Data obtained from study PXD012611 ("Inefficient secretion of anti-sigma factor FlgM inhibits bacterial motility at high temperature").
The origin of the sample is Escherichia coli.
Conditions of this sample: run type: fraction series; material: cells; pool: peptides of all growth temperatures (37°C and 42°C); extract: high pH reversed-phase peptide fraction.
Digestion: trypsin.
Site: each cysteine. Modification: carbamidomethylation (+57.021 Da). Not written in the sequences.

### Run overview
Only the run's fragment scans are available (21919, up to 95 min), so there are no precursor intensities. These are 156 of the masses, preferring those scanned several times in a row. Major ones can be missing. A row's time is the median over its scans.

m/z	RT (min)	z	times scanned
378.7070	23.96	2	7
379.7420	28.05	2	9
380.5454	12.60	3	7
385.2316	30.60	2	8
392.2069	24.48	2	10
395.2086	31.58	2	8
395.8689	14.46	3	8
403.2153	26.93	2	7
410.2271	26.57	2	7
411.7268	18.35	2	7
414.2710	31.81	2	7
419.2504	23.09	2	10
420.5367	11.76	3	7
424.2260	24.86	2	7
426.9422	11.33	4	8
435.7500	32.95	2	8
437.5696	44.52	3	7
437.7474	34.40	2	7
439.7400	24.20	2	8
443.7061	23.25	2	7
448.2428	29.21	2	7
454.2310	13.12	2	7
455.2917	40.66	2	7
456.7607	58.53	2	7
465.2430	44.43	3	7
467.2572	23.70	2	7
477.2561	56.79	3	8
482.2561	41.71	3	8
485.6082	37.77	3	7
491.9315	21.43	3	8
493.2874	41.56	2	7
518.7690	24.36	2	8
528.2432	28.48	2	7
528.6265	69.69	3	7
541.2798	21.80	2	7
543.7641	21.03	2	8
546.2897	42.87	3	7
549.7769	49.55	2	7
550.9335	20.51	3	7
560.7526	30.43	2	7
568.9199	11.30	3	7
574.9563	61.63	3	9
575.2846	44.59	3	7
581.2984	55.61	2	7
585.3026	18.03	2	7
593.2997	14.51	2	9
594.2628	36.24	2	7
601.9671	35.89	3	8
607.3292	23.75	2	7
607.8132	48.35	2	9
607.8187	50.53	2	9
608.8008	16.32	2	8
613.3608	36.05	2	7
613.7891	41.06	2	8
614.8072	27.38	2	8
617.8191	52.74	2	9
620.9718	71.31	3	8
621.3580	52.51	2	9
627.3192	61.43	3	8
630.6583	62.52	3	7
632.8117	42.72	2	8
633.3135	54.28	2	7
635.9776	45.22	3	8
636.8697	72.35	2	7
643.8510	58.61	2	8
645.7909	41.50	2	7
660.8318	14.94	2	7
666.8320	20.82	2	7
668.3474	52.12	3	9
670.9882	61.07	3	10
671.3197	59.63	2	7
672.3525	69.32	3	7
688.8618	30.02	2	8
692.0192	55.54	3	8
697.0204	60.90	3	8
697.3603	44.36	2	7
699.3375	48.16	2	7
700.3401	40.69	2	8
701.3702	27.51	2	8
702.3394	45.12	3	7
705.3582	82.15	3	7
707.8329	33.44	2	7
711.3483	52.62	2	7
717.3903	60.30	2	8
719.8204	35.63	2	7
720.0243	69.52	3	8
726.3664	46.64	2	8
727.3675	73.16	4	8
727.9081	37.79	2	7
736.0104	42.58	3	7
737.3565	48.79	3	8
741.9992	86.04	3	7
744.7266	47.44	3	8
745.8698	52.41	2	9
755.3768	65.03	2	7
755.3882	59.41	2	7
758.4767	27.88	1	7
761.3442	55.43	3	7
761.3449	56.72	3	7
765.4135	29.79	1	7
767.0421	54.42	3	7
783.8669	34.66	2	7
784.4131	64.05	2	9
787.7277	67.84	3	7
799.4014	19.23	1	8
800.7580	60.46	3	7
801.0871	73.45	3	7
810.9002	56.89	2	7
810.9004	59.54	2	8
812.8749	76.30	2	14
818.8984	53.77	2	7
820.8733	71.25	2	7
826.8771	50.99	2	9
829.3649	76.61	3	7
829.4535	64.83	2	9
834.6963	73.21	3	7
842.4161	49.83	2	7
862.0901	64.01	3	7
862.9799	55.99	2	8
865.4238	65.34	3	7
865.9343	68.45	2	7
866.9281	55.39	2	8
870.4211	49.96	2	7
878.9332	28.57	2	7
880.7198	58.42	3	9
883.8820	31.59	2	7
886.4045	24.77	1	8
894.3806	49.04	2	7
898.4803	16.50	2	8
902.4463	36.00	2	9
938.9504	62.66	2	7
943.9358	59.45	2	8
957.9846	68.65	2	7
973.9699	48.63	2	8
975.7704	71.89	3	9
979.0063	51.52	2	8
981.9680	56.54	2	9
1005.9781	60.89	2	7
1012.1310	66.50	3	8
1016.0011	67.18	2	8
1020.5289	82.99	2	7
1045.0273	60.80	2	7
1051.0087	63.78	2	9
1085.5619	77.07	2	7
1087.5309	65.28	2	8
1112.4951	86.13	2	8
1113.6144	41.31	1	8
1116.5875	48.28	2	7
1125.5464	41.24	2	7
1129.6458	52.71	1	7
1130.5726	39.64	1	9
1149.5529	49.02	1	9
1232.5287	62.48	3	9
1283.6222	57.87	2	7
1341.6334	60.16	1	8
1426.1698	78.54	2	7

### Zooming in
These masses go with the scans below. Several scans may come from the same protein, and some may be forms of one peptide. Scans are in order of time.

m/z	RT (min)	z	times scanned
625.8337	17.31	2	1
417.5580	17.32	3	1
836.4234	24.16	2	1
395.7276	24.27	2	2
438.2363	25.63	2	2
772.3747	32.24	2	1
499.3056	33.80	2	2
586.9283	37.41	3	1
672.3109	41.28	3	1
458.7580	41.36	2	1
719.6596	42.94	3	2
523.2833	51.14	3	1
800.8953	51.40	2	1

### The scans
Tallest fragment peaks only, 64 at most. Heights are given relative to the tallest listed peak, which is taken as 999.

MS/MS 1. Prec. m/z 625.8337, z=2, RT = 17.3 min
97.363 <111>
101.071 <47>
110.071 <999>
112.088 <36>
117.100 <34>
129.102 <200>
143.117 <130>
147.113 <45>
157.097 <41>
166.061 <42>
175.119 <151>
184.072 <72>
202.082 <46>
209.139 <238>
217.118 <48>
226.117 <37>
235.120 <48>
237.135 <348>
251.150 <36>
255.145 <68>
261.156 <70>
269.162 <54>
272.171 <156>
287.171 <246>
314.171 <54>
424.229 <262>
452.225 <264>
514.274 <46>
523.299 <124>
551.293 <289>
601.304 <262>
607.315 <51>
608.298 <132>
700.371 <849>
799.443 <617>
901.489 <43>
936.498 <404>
Annotation: 175.119 -> y1 +R; 272.171 -> y2 +P; 514.274 -> y4 +NQ; 601.304 -> y5 +S; 700.371 -> y6 +V; 799.443 -> y7 +V; 936.498 -> y8 +H; 202.082 -> b3 +GSG; 452.225 -> b5 +IH; 551.293 -> b6 +V; 255.145 -> y2-NH3; 184.072 -> b3-H2O; 424.229 -> a5; 523.299 -> a6; 209.139 -> internal HV-CO; 226.117 -> internal QP; 237.135 -> internal HV; 251.150 -> internal IH; 101.071 -> Imm-Q; 110.071 -> Imm-H; 112.088 -> Imm-R-NH3
Peptide matches:
#1 GSGIHVVSNQPR: 99%

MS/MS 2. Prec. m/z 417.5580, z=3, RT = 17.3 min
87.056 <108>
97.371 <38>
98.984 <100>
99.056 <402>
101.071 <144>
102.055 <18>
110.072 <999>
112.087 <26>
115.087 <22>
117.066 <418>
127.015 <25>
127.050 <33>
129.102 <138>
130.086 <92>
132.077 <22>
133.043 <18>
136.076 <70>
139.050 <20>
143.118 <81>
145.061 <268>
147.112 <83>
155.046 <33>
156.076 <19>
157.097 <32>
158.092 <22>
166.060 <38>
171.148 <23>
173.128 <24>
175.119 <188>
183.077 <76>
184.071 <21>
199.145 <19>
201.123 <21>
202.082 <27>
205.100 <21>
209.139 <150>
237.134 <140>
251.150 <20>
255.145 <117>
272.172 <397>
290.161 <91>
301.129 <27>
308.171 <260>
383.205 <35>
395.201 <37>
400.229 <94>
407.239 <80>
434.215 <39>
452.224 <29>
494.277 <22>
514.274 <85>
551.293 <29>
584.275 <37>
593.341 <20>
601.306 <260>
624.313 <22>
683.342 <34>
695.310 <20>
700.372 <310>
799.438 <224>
The same neutral mass as scan 1, in a different charge state and at about the same time. The peaks in common include that scan's b5, b6, y1, y2, y4, y5, y6 and y7.
Annotation: 175.119 -> y1 +R; 272.172 -> y2 +P; 400.229 -> y3 +Q; 514.274 -> y4 +N; 601.306 -> y5 +S; 700.372 -> y6 +V; 799.438 -> y7 +V; 145.061 -> b2 +GS; 202.082 -> b3 +G; 452.224 -> b5 +IH; 551.293 -> b6 +V; 158.092 -> y1-NH3; 255.145 -> y2-NH3; 383.205 -> y3-NH3; 584.275 -> y5-NH3; 683.342 -> y6-NH3; 127.050 -> b2-H2O; 184.071 -> b3-H2O; 434.215 -> b5-H2O; 117.066 -> a2; 171.148 -> internal VV-CO; 199.145 -> internal VV; 209.139 -> internal HV-CO; 237.134 -> internal HV; 251.150 -> internal IH; 308.171 -> internal GIH; 395.201 -> internal SGIH; 407.239 -> internal GIHV; 87.056 -> Imm-N; 101.071 -> Imm-Q; 110.072 -> Imm-H; 112.087 -> Imm-R-NH3
Peptide matches:
#1 GSGIHVVSNQPR: 99%

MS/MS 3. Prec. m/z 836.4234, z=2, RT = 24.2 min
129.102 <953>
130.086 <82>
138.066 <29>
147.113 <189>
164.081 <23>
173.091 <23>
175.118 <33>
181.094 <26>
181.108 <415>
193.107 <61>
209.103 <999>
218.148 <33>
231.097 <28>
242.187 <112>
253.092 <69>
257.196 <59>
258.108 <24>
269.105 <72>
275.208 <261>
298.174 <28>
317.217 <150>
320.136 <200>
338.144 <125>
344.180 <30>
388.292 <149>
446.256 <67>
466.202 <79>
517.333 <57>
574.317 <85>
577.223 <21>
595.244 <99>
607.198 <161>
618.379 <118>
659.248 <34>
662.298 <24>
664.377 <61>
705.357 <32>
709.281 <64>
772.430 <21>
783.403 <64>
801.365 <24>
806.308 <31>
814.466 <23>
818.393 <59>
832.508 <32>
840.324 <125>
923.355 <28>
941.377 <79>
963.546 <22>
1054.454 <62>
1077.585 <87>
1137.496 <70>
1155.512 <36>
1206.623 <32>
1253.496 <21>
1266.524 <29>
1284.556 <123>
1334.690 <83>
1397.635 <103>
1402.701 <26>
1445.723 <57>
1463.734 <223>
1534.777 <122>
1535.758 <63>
Annotation: 147.113 -> y1 +K; 275.208 -> y2 +K; 388.292 -> y3 +L; 517.333 -> y4 +E; 618.379 -> y5 +T; 832.508 -> y7 +TL; 963.546 -> y8 +M; 1077.585 -> y9 +N; 1206.623 -> y10 +E; 1334.690 -> y11 +Q; 1463.734 -> y12 +E; 1534.777 -> y13 +A; 209.103 -> b2 +HA; 338.144 -> b3 +E; 466.202 -> b4 +Q; 595.244 -> b5 +E; 709.281 -> b6 +N; 840.324 -> b7 +M; 941.377 -> b8 +T; 1054.454 -> b9 +L; 1155.512 -> b10 +T; 1284.556 -> b11 +E; 1397.635 -> b12 +L; 129.102 -> y1-H2O; 130.086 -> y1-NH3; 257.196 -> y2-H2O; 1445.723 -> y12-H2O; 320.136 -> b3-H2O; 923.355 -> b8-H2O; 1137.496 -> b10-H2O; 1266.524 -> b11-H2O; 181.108 -> a2; 231.097 -> internal TE; 242.187 -> internal LK; 258.108 -> internal EQ; 344.180 -> internal LTE
Peptide matches:
#1 HAEQENMTLTELKK: 99%

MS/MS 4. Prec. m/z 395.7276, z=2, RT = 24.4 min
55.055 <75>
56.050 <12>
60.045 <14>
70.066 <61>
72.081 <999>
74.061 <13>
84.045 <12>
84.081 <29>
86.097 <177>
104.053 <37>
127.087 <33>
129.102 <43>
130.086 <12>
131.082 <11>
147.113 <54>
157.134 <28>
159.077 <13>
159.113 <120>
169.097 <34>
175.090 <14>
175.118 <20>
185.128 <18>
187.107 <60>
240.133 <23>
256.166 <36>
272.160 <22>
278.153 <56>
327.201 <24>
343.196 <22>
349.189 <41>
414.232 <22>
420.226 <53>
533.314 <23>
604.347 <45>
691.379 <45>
Annotation: 147.113 -> y1 +K; 278.153 -> y2 +M; 349.189 -> y3 +A; 420.226 -> y4 +A; 533.314 -> y5 +I; 604.347 -> y6 +A; 691.379 -> y7 +S; 187.107 -> b2 +VS; 129.102 -> y1-H2O; 130.086 -> y1-NH3; 169.097 -> b2-H2O; 240.133 -> b3-H2O; 159.113 -> a2; 131.082 -> internal SA-CO; 157.134 -> internal AI-CO; 159.077 -> internal SA; 185.128 -> internal AI; 256.166 -> internal AIA; 272.160 -> internal SAI; 327.201 -> internal AIAA; 343.196 -> internal SAIA; 60.045 -> Imm-S; 72.081 -> Imm-V; 84.081 -> Imm-K-NH3; 86.097 -> Imm-L/I; 104.053 -> Imm-M
Peptide matches:
#1 VSAIAAMK: 99%

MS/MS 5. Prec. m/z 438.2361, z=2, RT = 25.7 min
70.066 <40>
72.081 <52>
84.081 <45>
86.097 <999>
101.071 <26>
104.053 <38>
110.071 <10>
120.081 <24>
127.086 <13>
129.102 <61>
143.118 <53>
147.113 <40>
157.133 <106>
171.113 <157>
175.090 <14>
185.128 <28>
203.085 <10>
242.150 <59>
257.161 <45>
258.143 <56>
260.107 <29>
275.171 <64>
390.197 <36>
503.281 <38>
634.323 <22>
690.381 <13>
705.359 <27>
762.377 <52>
Annotation: 147.113 -> y1 +K; 275.171 -> y2 +Q; 390.197 -> y3 +D; 503.281 -> y4 +L; 634.323 -> y5 +M; 705.359 -> y6 +A; 762.377 -> y7 +G; 171.113 -> b2 +LG; 242.150 -> b3 +A; 129.102 -> y1-H2O; 257.161 -> y2-H2O; 258.143 -> y2-NH3; 143.118 -> a2; 175.090 -> internal AM-CO; 203.085 -> internal AM; 260.107 -> internal GAM; 84.081 -> Imm-K-NH3; 86.097 -> Imm-L/I; 101.071 -> Imm-Q; 104.053 -> Imm-M
Peptide matches:
#1 LGAMLDQK: 99%

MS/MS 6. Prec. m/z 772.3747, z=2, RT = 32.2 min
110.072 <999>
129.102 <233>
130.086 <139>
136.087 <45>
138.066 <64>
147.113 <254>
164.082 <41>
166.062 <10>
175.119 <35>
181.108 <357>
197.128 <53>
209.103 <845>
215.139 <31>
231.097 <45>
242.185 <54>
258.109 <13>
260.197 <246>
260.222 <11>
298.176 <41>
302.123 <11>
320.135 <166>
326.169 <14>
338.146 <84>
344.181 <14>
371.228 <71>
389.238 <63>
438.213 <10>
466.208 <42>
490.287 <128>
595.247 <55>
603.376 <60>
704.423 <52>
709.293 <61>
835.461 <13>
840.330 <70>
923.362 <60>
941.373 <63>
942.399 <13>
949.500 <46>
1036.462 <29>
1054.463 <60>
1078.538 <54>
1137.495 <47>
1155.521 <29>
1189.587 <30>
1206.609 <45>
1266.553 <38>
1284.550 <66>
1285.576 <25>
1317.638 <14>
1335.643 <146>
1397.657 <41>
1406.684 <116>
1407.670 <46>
Compared with scan 3, this peptide measures about 128.10 Da lighter. Recurring here: that scan's b5, b6, b7, b8, b9, b10, b11 and y1. Moved by the same mass: scan 3's y3 to 260.197 (y2 here), y4 to 389.238 (y3 here), y5 to 490.287 (y4 here), y7 to 704.423 (y6 here), y8 to 835.461 (y7 here).
Annotation: 147.113 -> y1 +K; 260.197 -> y2 +L; 389.238 -> y3 +E; 490.287 -> y4 +T; 603.376 -> y5 +L; 704.423 -> y6 +T; 835.461 -> y7 +M; 949.500 -> y8 +N; 1078.538 -> y9 +E; 1206.609 -> y10 +Q; 1335.643 -> y11 +E; 1406.684 -> y12 +A; 209.103 -> b2 +HA; 338.146 -> b3 +E; 466.208 -> b4 +Q; 595.247 -> b5 +E; 709.293 -> b6 +N; 840.330 -> b7 +M; 941.373 -> b8 +T; 1054.463 -> b9 +L; 1155.521 -> b10 +T; 1284.550 -> b11 +E; 129.102 -> y1-H2O; 130.086 -> y1-NH3; 242.185 -> y2-H2O; 371.228 -> y3-H2O; 1189.587 -> y10-NH3; 1317.638 -> y11-H2O; 320.135 -> b3-H2O; 923.362 -> b8-H2O; 1036.462 -> b9-H2O; 1137.495 -> b10-H2O; 1266.553 -> b11-H2O; 181.108 -> a2; 197.128 -> internal TL-H2O; 215.139 -> internal TL; 231.097 -> internal TE; 258.109 -> internal EQ; 326.169 -> internal LTE-H2O; 344.181 -> internal LTE; 110.072 -> Imm-H
Peptide matches:
#1 HAEQENMTLTELK: 99%

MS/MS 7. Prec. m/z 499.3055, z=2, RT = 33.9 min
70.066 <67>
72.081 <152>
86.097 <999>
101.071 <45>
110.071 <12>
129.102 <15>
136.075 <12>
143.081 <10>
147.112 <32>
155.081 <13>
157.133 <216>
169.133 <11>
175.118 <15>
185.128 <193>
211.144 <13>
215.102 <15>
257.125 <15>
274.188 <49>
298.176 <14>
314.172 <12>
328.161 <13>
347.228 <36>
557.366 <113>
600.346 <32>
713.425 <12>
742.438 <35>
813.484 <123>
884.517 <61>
Annotation: 147.112 -> y1 +K; 347.228 -> y3 +SI; 557.366 -> y5 +PL; 742.438 -> y7 +GQ; 813.484 -> y8 +A; 884.517 -> y9 +A; 185.128 -> b2 +IA; 129.102 -> y1-H2O; 157.133 -> a2; 143.081 -> internal AA; 211.144 -> internal PL; 257.125 -> internal AGQ; 298.176 -> internal PLS; 328.161 -> internal AAGQ; 70.066 -> Imm-P; 86.097 -> Imm-L/I; 101.071 -> Imm-Q
Peptide matches:
#1 IAAGQPLSIK: 99%

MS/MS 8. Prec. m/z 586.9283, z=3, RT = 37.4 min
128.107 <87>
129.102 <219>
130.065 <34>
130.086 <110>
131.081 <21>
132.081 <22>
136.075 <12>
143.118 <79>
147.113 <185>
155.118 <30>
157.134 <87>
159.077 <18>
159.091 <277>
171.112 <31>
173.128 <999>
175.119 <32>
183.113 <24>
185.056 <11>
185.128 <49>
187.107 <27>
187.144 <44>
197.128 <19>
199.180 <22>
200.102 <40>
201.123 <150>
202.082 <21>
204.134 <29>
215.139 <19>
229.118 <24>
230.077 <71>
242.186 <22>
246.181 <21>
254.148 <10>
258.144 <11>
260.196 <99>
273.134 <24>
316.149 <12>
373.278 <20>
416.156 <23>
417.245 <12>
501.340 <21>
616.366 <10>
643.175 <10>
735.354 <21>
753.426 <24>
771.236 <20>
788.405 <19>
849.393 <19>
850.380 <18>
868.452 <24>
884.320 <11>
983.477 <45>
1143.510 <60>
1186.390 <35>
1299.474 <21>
Annotation: 147.113 -> y1 +K; 260.196 -> y2 +L; 373.278 -> y3 +I; 187.144 -> y3^2; 501.340 -> y4 +Q; 616.366 -> y5 +D; 753.426 -> y6 +H; 868.452 -> y7 +D; 983.477 -> y8 +D; 1143.510 -> y9 +C; 201.123 -> b2 +TV; 316.149 -> b3 +D; 129.102 -> y1-H2O; 130.086 -> y1-NH3; 242.186 -> y2-H2O; 183.113 -> b2-H2O; 173.128 -> a2; 202.082 -> internal DN-CO; 230.077 -> internal DN; 416.156 -> internal DNW; 159.091 -> Imm-W
Peptide matches:
#1 TVDNWCDDHDQILK: 99%

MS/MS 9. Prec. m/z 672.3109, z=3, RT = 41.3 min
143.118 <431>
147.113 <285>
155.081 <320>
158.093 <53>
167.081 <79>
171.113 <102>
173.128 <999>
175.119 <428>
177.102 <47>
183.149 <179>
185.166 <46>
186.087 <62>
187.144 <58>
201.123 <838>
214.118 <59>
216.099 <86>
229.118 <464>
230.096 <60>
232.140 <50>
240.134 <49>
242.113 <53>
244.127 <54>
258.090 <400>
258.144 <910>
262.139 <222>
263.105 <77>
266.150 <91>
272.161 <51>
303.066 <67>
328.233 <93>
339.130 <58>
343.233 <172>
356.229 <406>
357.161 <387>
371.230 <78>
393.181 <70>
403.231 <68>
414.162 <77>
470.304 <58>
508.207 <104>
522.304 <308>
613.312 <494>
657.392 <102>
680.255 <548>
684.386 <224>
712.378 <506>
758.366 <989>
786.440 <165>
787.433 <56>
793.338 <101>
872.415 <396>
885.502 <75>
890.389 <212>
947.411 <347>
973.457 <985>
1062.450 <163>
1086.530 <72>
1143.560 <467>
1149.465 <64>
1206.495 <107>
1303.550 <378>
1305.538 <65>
Annotation: 147.113 -> y1 +K; 262.139 -> y2 +D; 393.181 -> y3 +M; 508.207 -> y4 +D; 680.255 -> y6 +GD; 793.338 -> y7 +L; 890.389 -> y8 +P; 947.411 -> y9 +G; 1062.450 -> y10 +D; 1149.465 -> y11 +S; 1206.495 -> y12 +G; 1303.550 -> y13 +P; 356.229 -> b4; 613.312 -> b6 +PC; 712.378 -> b7 +V; 244.127 -> y2-H2O; 240.134 -> b3-NH3; 328.233 -> a4; 684.386 -> a7; 242.113 -> internal PGS; 357.161 -> internal VPC; 414.162 -> internal PGSDG
Peptide matches:
#1 KAGVPCVPGSDGPLGDDMDK: 99%
Likely interfering peptide: SLGITNPEEIDR (2+), giving 175.119 -> y1; 201.123 -> b2; 258.144 -> b3; 371.230 -> b4; 403.231 -> y3; 758.366 -> y6; 872.415 -> y7; 973.457 -> y8; 1143.560 -> y10

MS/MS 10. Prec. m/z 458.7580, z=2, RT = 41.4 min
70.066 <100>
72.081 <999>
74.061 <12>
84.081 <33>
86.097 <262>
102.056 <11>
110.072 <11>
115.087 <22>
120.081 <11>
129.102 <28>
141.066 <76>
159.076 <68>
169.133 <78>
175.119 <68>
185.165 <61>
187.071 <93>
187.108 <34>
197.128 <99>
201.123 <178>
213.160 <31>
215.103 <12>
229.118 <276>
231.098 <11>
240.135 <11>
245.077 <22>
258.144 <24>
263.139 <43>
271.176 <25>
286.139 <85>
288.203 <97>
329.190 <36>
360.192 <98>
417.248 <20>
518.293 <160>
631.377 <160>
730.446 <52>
Annotation: 175.119 -> y1 +R; 288.203 -> y2 +L; 417.248 -> y3 +E; 518.293 -> y4 +T; 631.377 -> y5 +L; 730.446 -> y6 +V; 187.071 -> b2 +AD; 286.139 -> b3 +V; 271.176 -> y2-NH3; 159.076 -> a2; 258.144 -> a3; 185.165 -> internal VL-CO; 187.108 -> internal DV-CO; 213.160 -> internal VL; 215.103 -> internal DV; 231.098 -> internal TE; 72.081 -> Imm-V; 74.061 -> Imm-T; 86.097 -> Imm-L/I; 102.056 -> Imm-E
Peptide matches:
#1 ADVLTELR: 99%

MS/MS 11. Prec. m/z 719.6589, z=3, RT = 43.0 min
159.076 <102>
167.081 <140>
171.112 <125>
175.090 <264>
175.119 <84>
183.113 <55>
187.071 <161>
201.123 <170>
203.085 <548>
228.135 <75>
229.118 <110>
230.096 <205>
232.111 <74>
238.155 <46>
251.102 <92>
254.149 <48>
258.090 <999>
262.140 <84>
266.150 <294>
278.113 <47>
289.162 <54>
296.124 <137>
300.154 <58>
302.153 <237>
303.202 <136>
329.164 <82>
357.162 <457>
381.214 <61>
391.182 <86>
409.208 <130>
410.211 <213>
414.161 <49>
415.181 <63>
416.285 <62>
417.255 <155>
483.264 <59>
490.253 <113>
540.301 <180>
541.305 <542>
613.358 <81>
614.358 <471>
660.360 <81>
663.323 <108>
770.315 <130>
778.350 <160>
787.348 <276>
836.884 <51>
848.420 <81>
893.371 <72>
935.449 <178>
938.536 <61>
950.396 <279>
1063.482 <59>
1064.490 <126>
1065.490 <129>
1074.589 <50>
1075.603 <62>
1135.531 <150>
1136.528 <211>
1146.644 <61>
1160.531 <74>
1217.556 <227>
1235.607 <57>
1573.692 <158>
Annotation: 175.119 -> y1 +R; 289.162 -> y2 +N; 417.255 -> y3 +K; 663.323 -> y5 +MD; 778.350 -> y6 +D; 893.371 -> y7 +D; 950.396 -> y8 +G; 1063.482 -> y9 +L; 1160.531 -> y10 +P; 1217.556 -> y11 +G; 1573.692 -> y15; 787.348 -> y15^2; 836.884 -> y16^2 +V; 228.135 -> b3 +AGV
Peptide matches:
#1 AGVPCVPGSDGPLGDDMDKNR: 99%
Likely interfering peptide: MAVAESGMGIVEDK (2+), giving 203.085 -> b2; 262.140 -> y2; 302.153 -> b3; 391.182 -> y3; 490.253 -> y4; 660.360 -> y6; 848.420 -> y8; 935.449 -> y9; 1064.490 -> y10; 1135.531 -> y11

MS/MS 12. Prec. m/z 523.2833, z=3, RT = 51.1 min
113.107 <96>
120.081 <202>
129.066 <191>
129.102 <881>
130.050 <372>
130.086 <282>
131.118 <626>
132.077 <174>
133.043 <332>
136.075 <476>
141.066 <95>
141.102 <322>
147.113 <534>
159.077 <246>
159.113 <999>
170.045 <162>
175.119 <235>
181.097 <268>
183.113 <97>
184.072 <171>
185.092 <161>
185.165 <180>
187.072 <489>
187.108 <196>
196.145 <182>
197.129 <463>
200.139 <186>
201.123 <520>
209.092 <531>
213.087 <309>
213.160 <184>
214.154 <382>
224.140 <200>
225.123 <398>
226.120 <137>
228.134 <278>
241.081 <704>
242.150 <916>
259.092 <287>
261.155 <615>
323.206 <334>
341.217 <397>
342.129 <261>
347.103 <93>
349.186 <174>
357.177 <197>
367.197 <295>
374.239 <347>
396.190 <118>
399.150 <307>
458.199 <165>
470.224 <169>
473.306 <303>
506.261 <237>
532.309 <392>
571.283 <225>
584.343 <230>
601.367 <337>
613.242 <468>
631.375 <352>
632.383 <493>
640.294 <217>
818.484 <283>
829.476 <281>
Annotation: 147.113 -> y1 +K; 261.155 -> y2 +N; 374.239 -> y3 +L; 473.306 -> y4 +V; 601.367 -> y5 +Q; 829.476 -> y7 +DI; 242.150 -> b2 +LQ; 640.294 -> b6; 129.102 -> y1-H2O; 130.086 -> y1-NH3; 584.343 -> y5-NH3; 224.140 -> b2-H2O; 225.123 -> b2-NH3; 214.154 -> a2; 341.217 -> internal IQV; 342.129 -> internal PDE; 357.177 -> internal DIQ; 399.150 -> internal PDEG; 613.242 -> internal PDEGVD
Peptide matches:
#1 LQPDEGVDIQVLNK: 99%

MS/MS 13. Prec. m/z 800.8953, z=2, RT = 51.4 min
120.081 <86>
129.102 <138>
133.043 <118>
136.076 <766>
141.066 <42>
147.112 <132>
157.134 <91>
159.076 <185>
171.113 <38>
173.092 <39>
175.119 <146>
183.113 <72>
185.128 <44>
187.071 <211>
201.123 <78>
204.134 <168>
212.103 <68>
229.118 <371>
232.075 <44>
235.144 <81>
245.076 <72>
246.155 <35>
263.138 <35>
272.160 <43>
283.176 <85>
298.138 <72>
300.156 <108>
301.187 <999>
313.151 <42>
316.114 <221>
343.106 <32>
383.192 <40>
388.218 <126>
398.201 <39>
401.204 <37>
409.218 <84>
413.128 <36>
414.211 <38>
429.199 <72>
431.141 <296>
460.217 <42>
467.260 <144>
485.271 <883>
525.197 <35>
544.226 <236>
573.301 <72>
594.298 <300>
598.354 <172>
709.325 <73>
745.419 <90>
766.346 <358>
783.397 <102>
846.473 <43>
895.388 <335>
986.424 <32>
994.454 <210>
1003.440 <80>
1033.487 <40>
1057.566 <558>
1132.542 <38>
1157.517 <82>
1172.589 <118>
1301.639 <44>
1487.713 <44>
Annotation: 147.112 -> y1 +K; 204.134 -> y2 +G; 301.187 -> y3 +P; 388.218 -> y4 +S; 485.271 -> y5 +P; 598.354 -> y6 +L; 745.419 -> y7 +F; 846.473 -> y8 +T; 1057.566 -> y10 +PN; 1172.589 -> y11 +D; 1301.639 -> y12 +E; 1487.713 -> y14 +N[+0.9840]A; 229.118 -> b2 +IN[+0.9840]; 300.156 -> b3 +A; 429.199 -> b4 +E; 544.226 -> b5 +D; 1003.440 -> b9; 129.102 -> y1-H2O; 283.176 -> y3-H2O; 467.260 -> y5-H2O; 986.424 -> b9-NH3; 201.123 -> a2; 272.160 -> a3; 401.204 -> a4; 159.076 -> internal N[+0.9840]A-CO; 187.071 -> internal N[+0.9840]A; 212.103 -> internal PN; 245.076 -> internal ED; 313.151 -> internal PNT; 316.114 -> internal N[+0.9840]AE; 431.141 -> internal N[+0.9840]AED; 460.217 -> internal PNTF; 573.301 -> internal PNTFL; 120.081 -> Imm-F
Peptide matches:
#1 IN[+0.9840]AEDPNTFLPSPGK: 99%

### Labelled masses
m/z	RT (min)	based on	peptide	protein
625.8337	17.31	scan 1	GSGIHVVSNQPR	exuR
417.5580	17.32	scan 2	GSGIHVVSNQPR	exuR
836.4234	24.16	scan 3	HAEQENMTLTELKK	yqfB
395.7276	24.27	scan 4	VSAIAAMK	accC
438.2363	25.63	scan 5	LGAMLDQK	zwf
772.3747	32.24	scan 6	HAEQENMTLTELK	yqfB
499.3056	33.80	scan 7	IAAGQPLSIK	accC
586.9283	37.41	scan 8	TVDNWCDDHDQILK	exuR
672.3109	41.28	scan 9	KAGVPCVPGSDGPLGDDMDK	accC
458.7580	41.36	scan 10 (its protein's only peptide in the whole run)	ADVLTELR	eutC (rests on one peptide)
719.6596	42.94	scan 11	AGVPCVPGSDGPLGDDMDKNR	accC
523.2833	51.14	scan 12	LQPDEGVDIQVLNK	zwf
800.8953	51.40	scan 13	IN[+0.9840]AEDPNTFLPSPGK	accC

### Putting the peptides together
- Scans 1, 2 and 8: 2 peptides of Exu regulon transcriptional regulator (exuR, P0ACL3). These scans cover residues 67-78 and 187-200 of its 258 residues.
- Scans 3 and 6: 2 peptides of N(4)-acetylcytidine amidohydrolase (yqfB, P67604). These scans cover residues 70-83 of its 103 residues.
- Scans 4, 7, 9, 11 and 13: 5 peptides of Biotin carboxylase (accC, Q8X9B6). These scans cover residues 117-146, 315-324 and 339-353 of its 449 residues.
- Scans 5 and 12: 2 peptides of Glucose-6-phosphate 1-dehydrogenase (zwf, Q8XCJ6). These scans cover residues 102-109 and 376-389 of its 491 residues.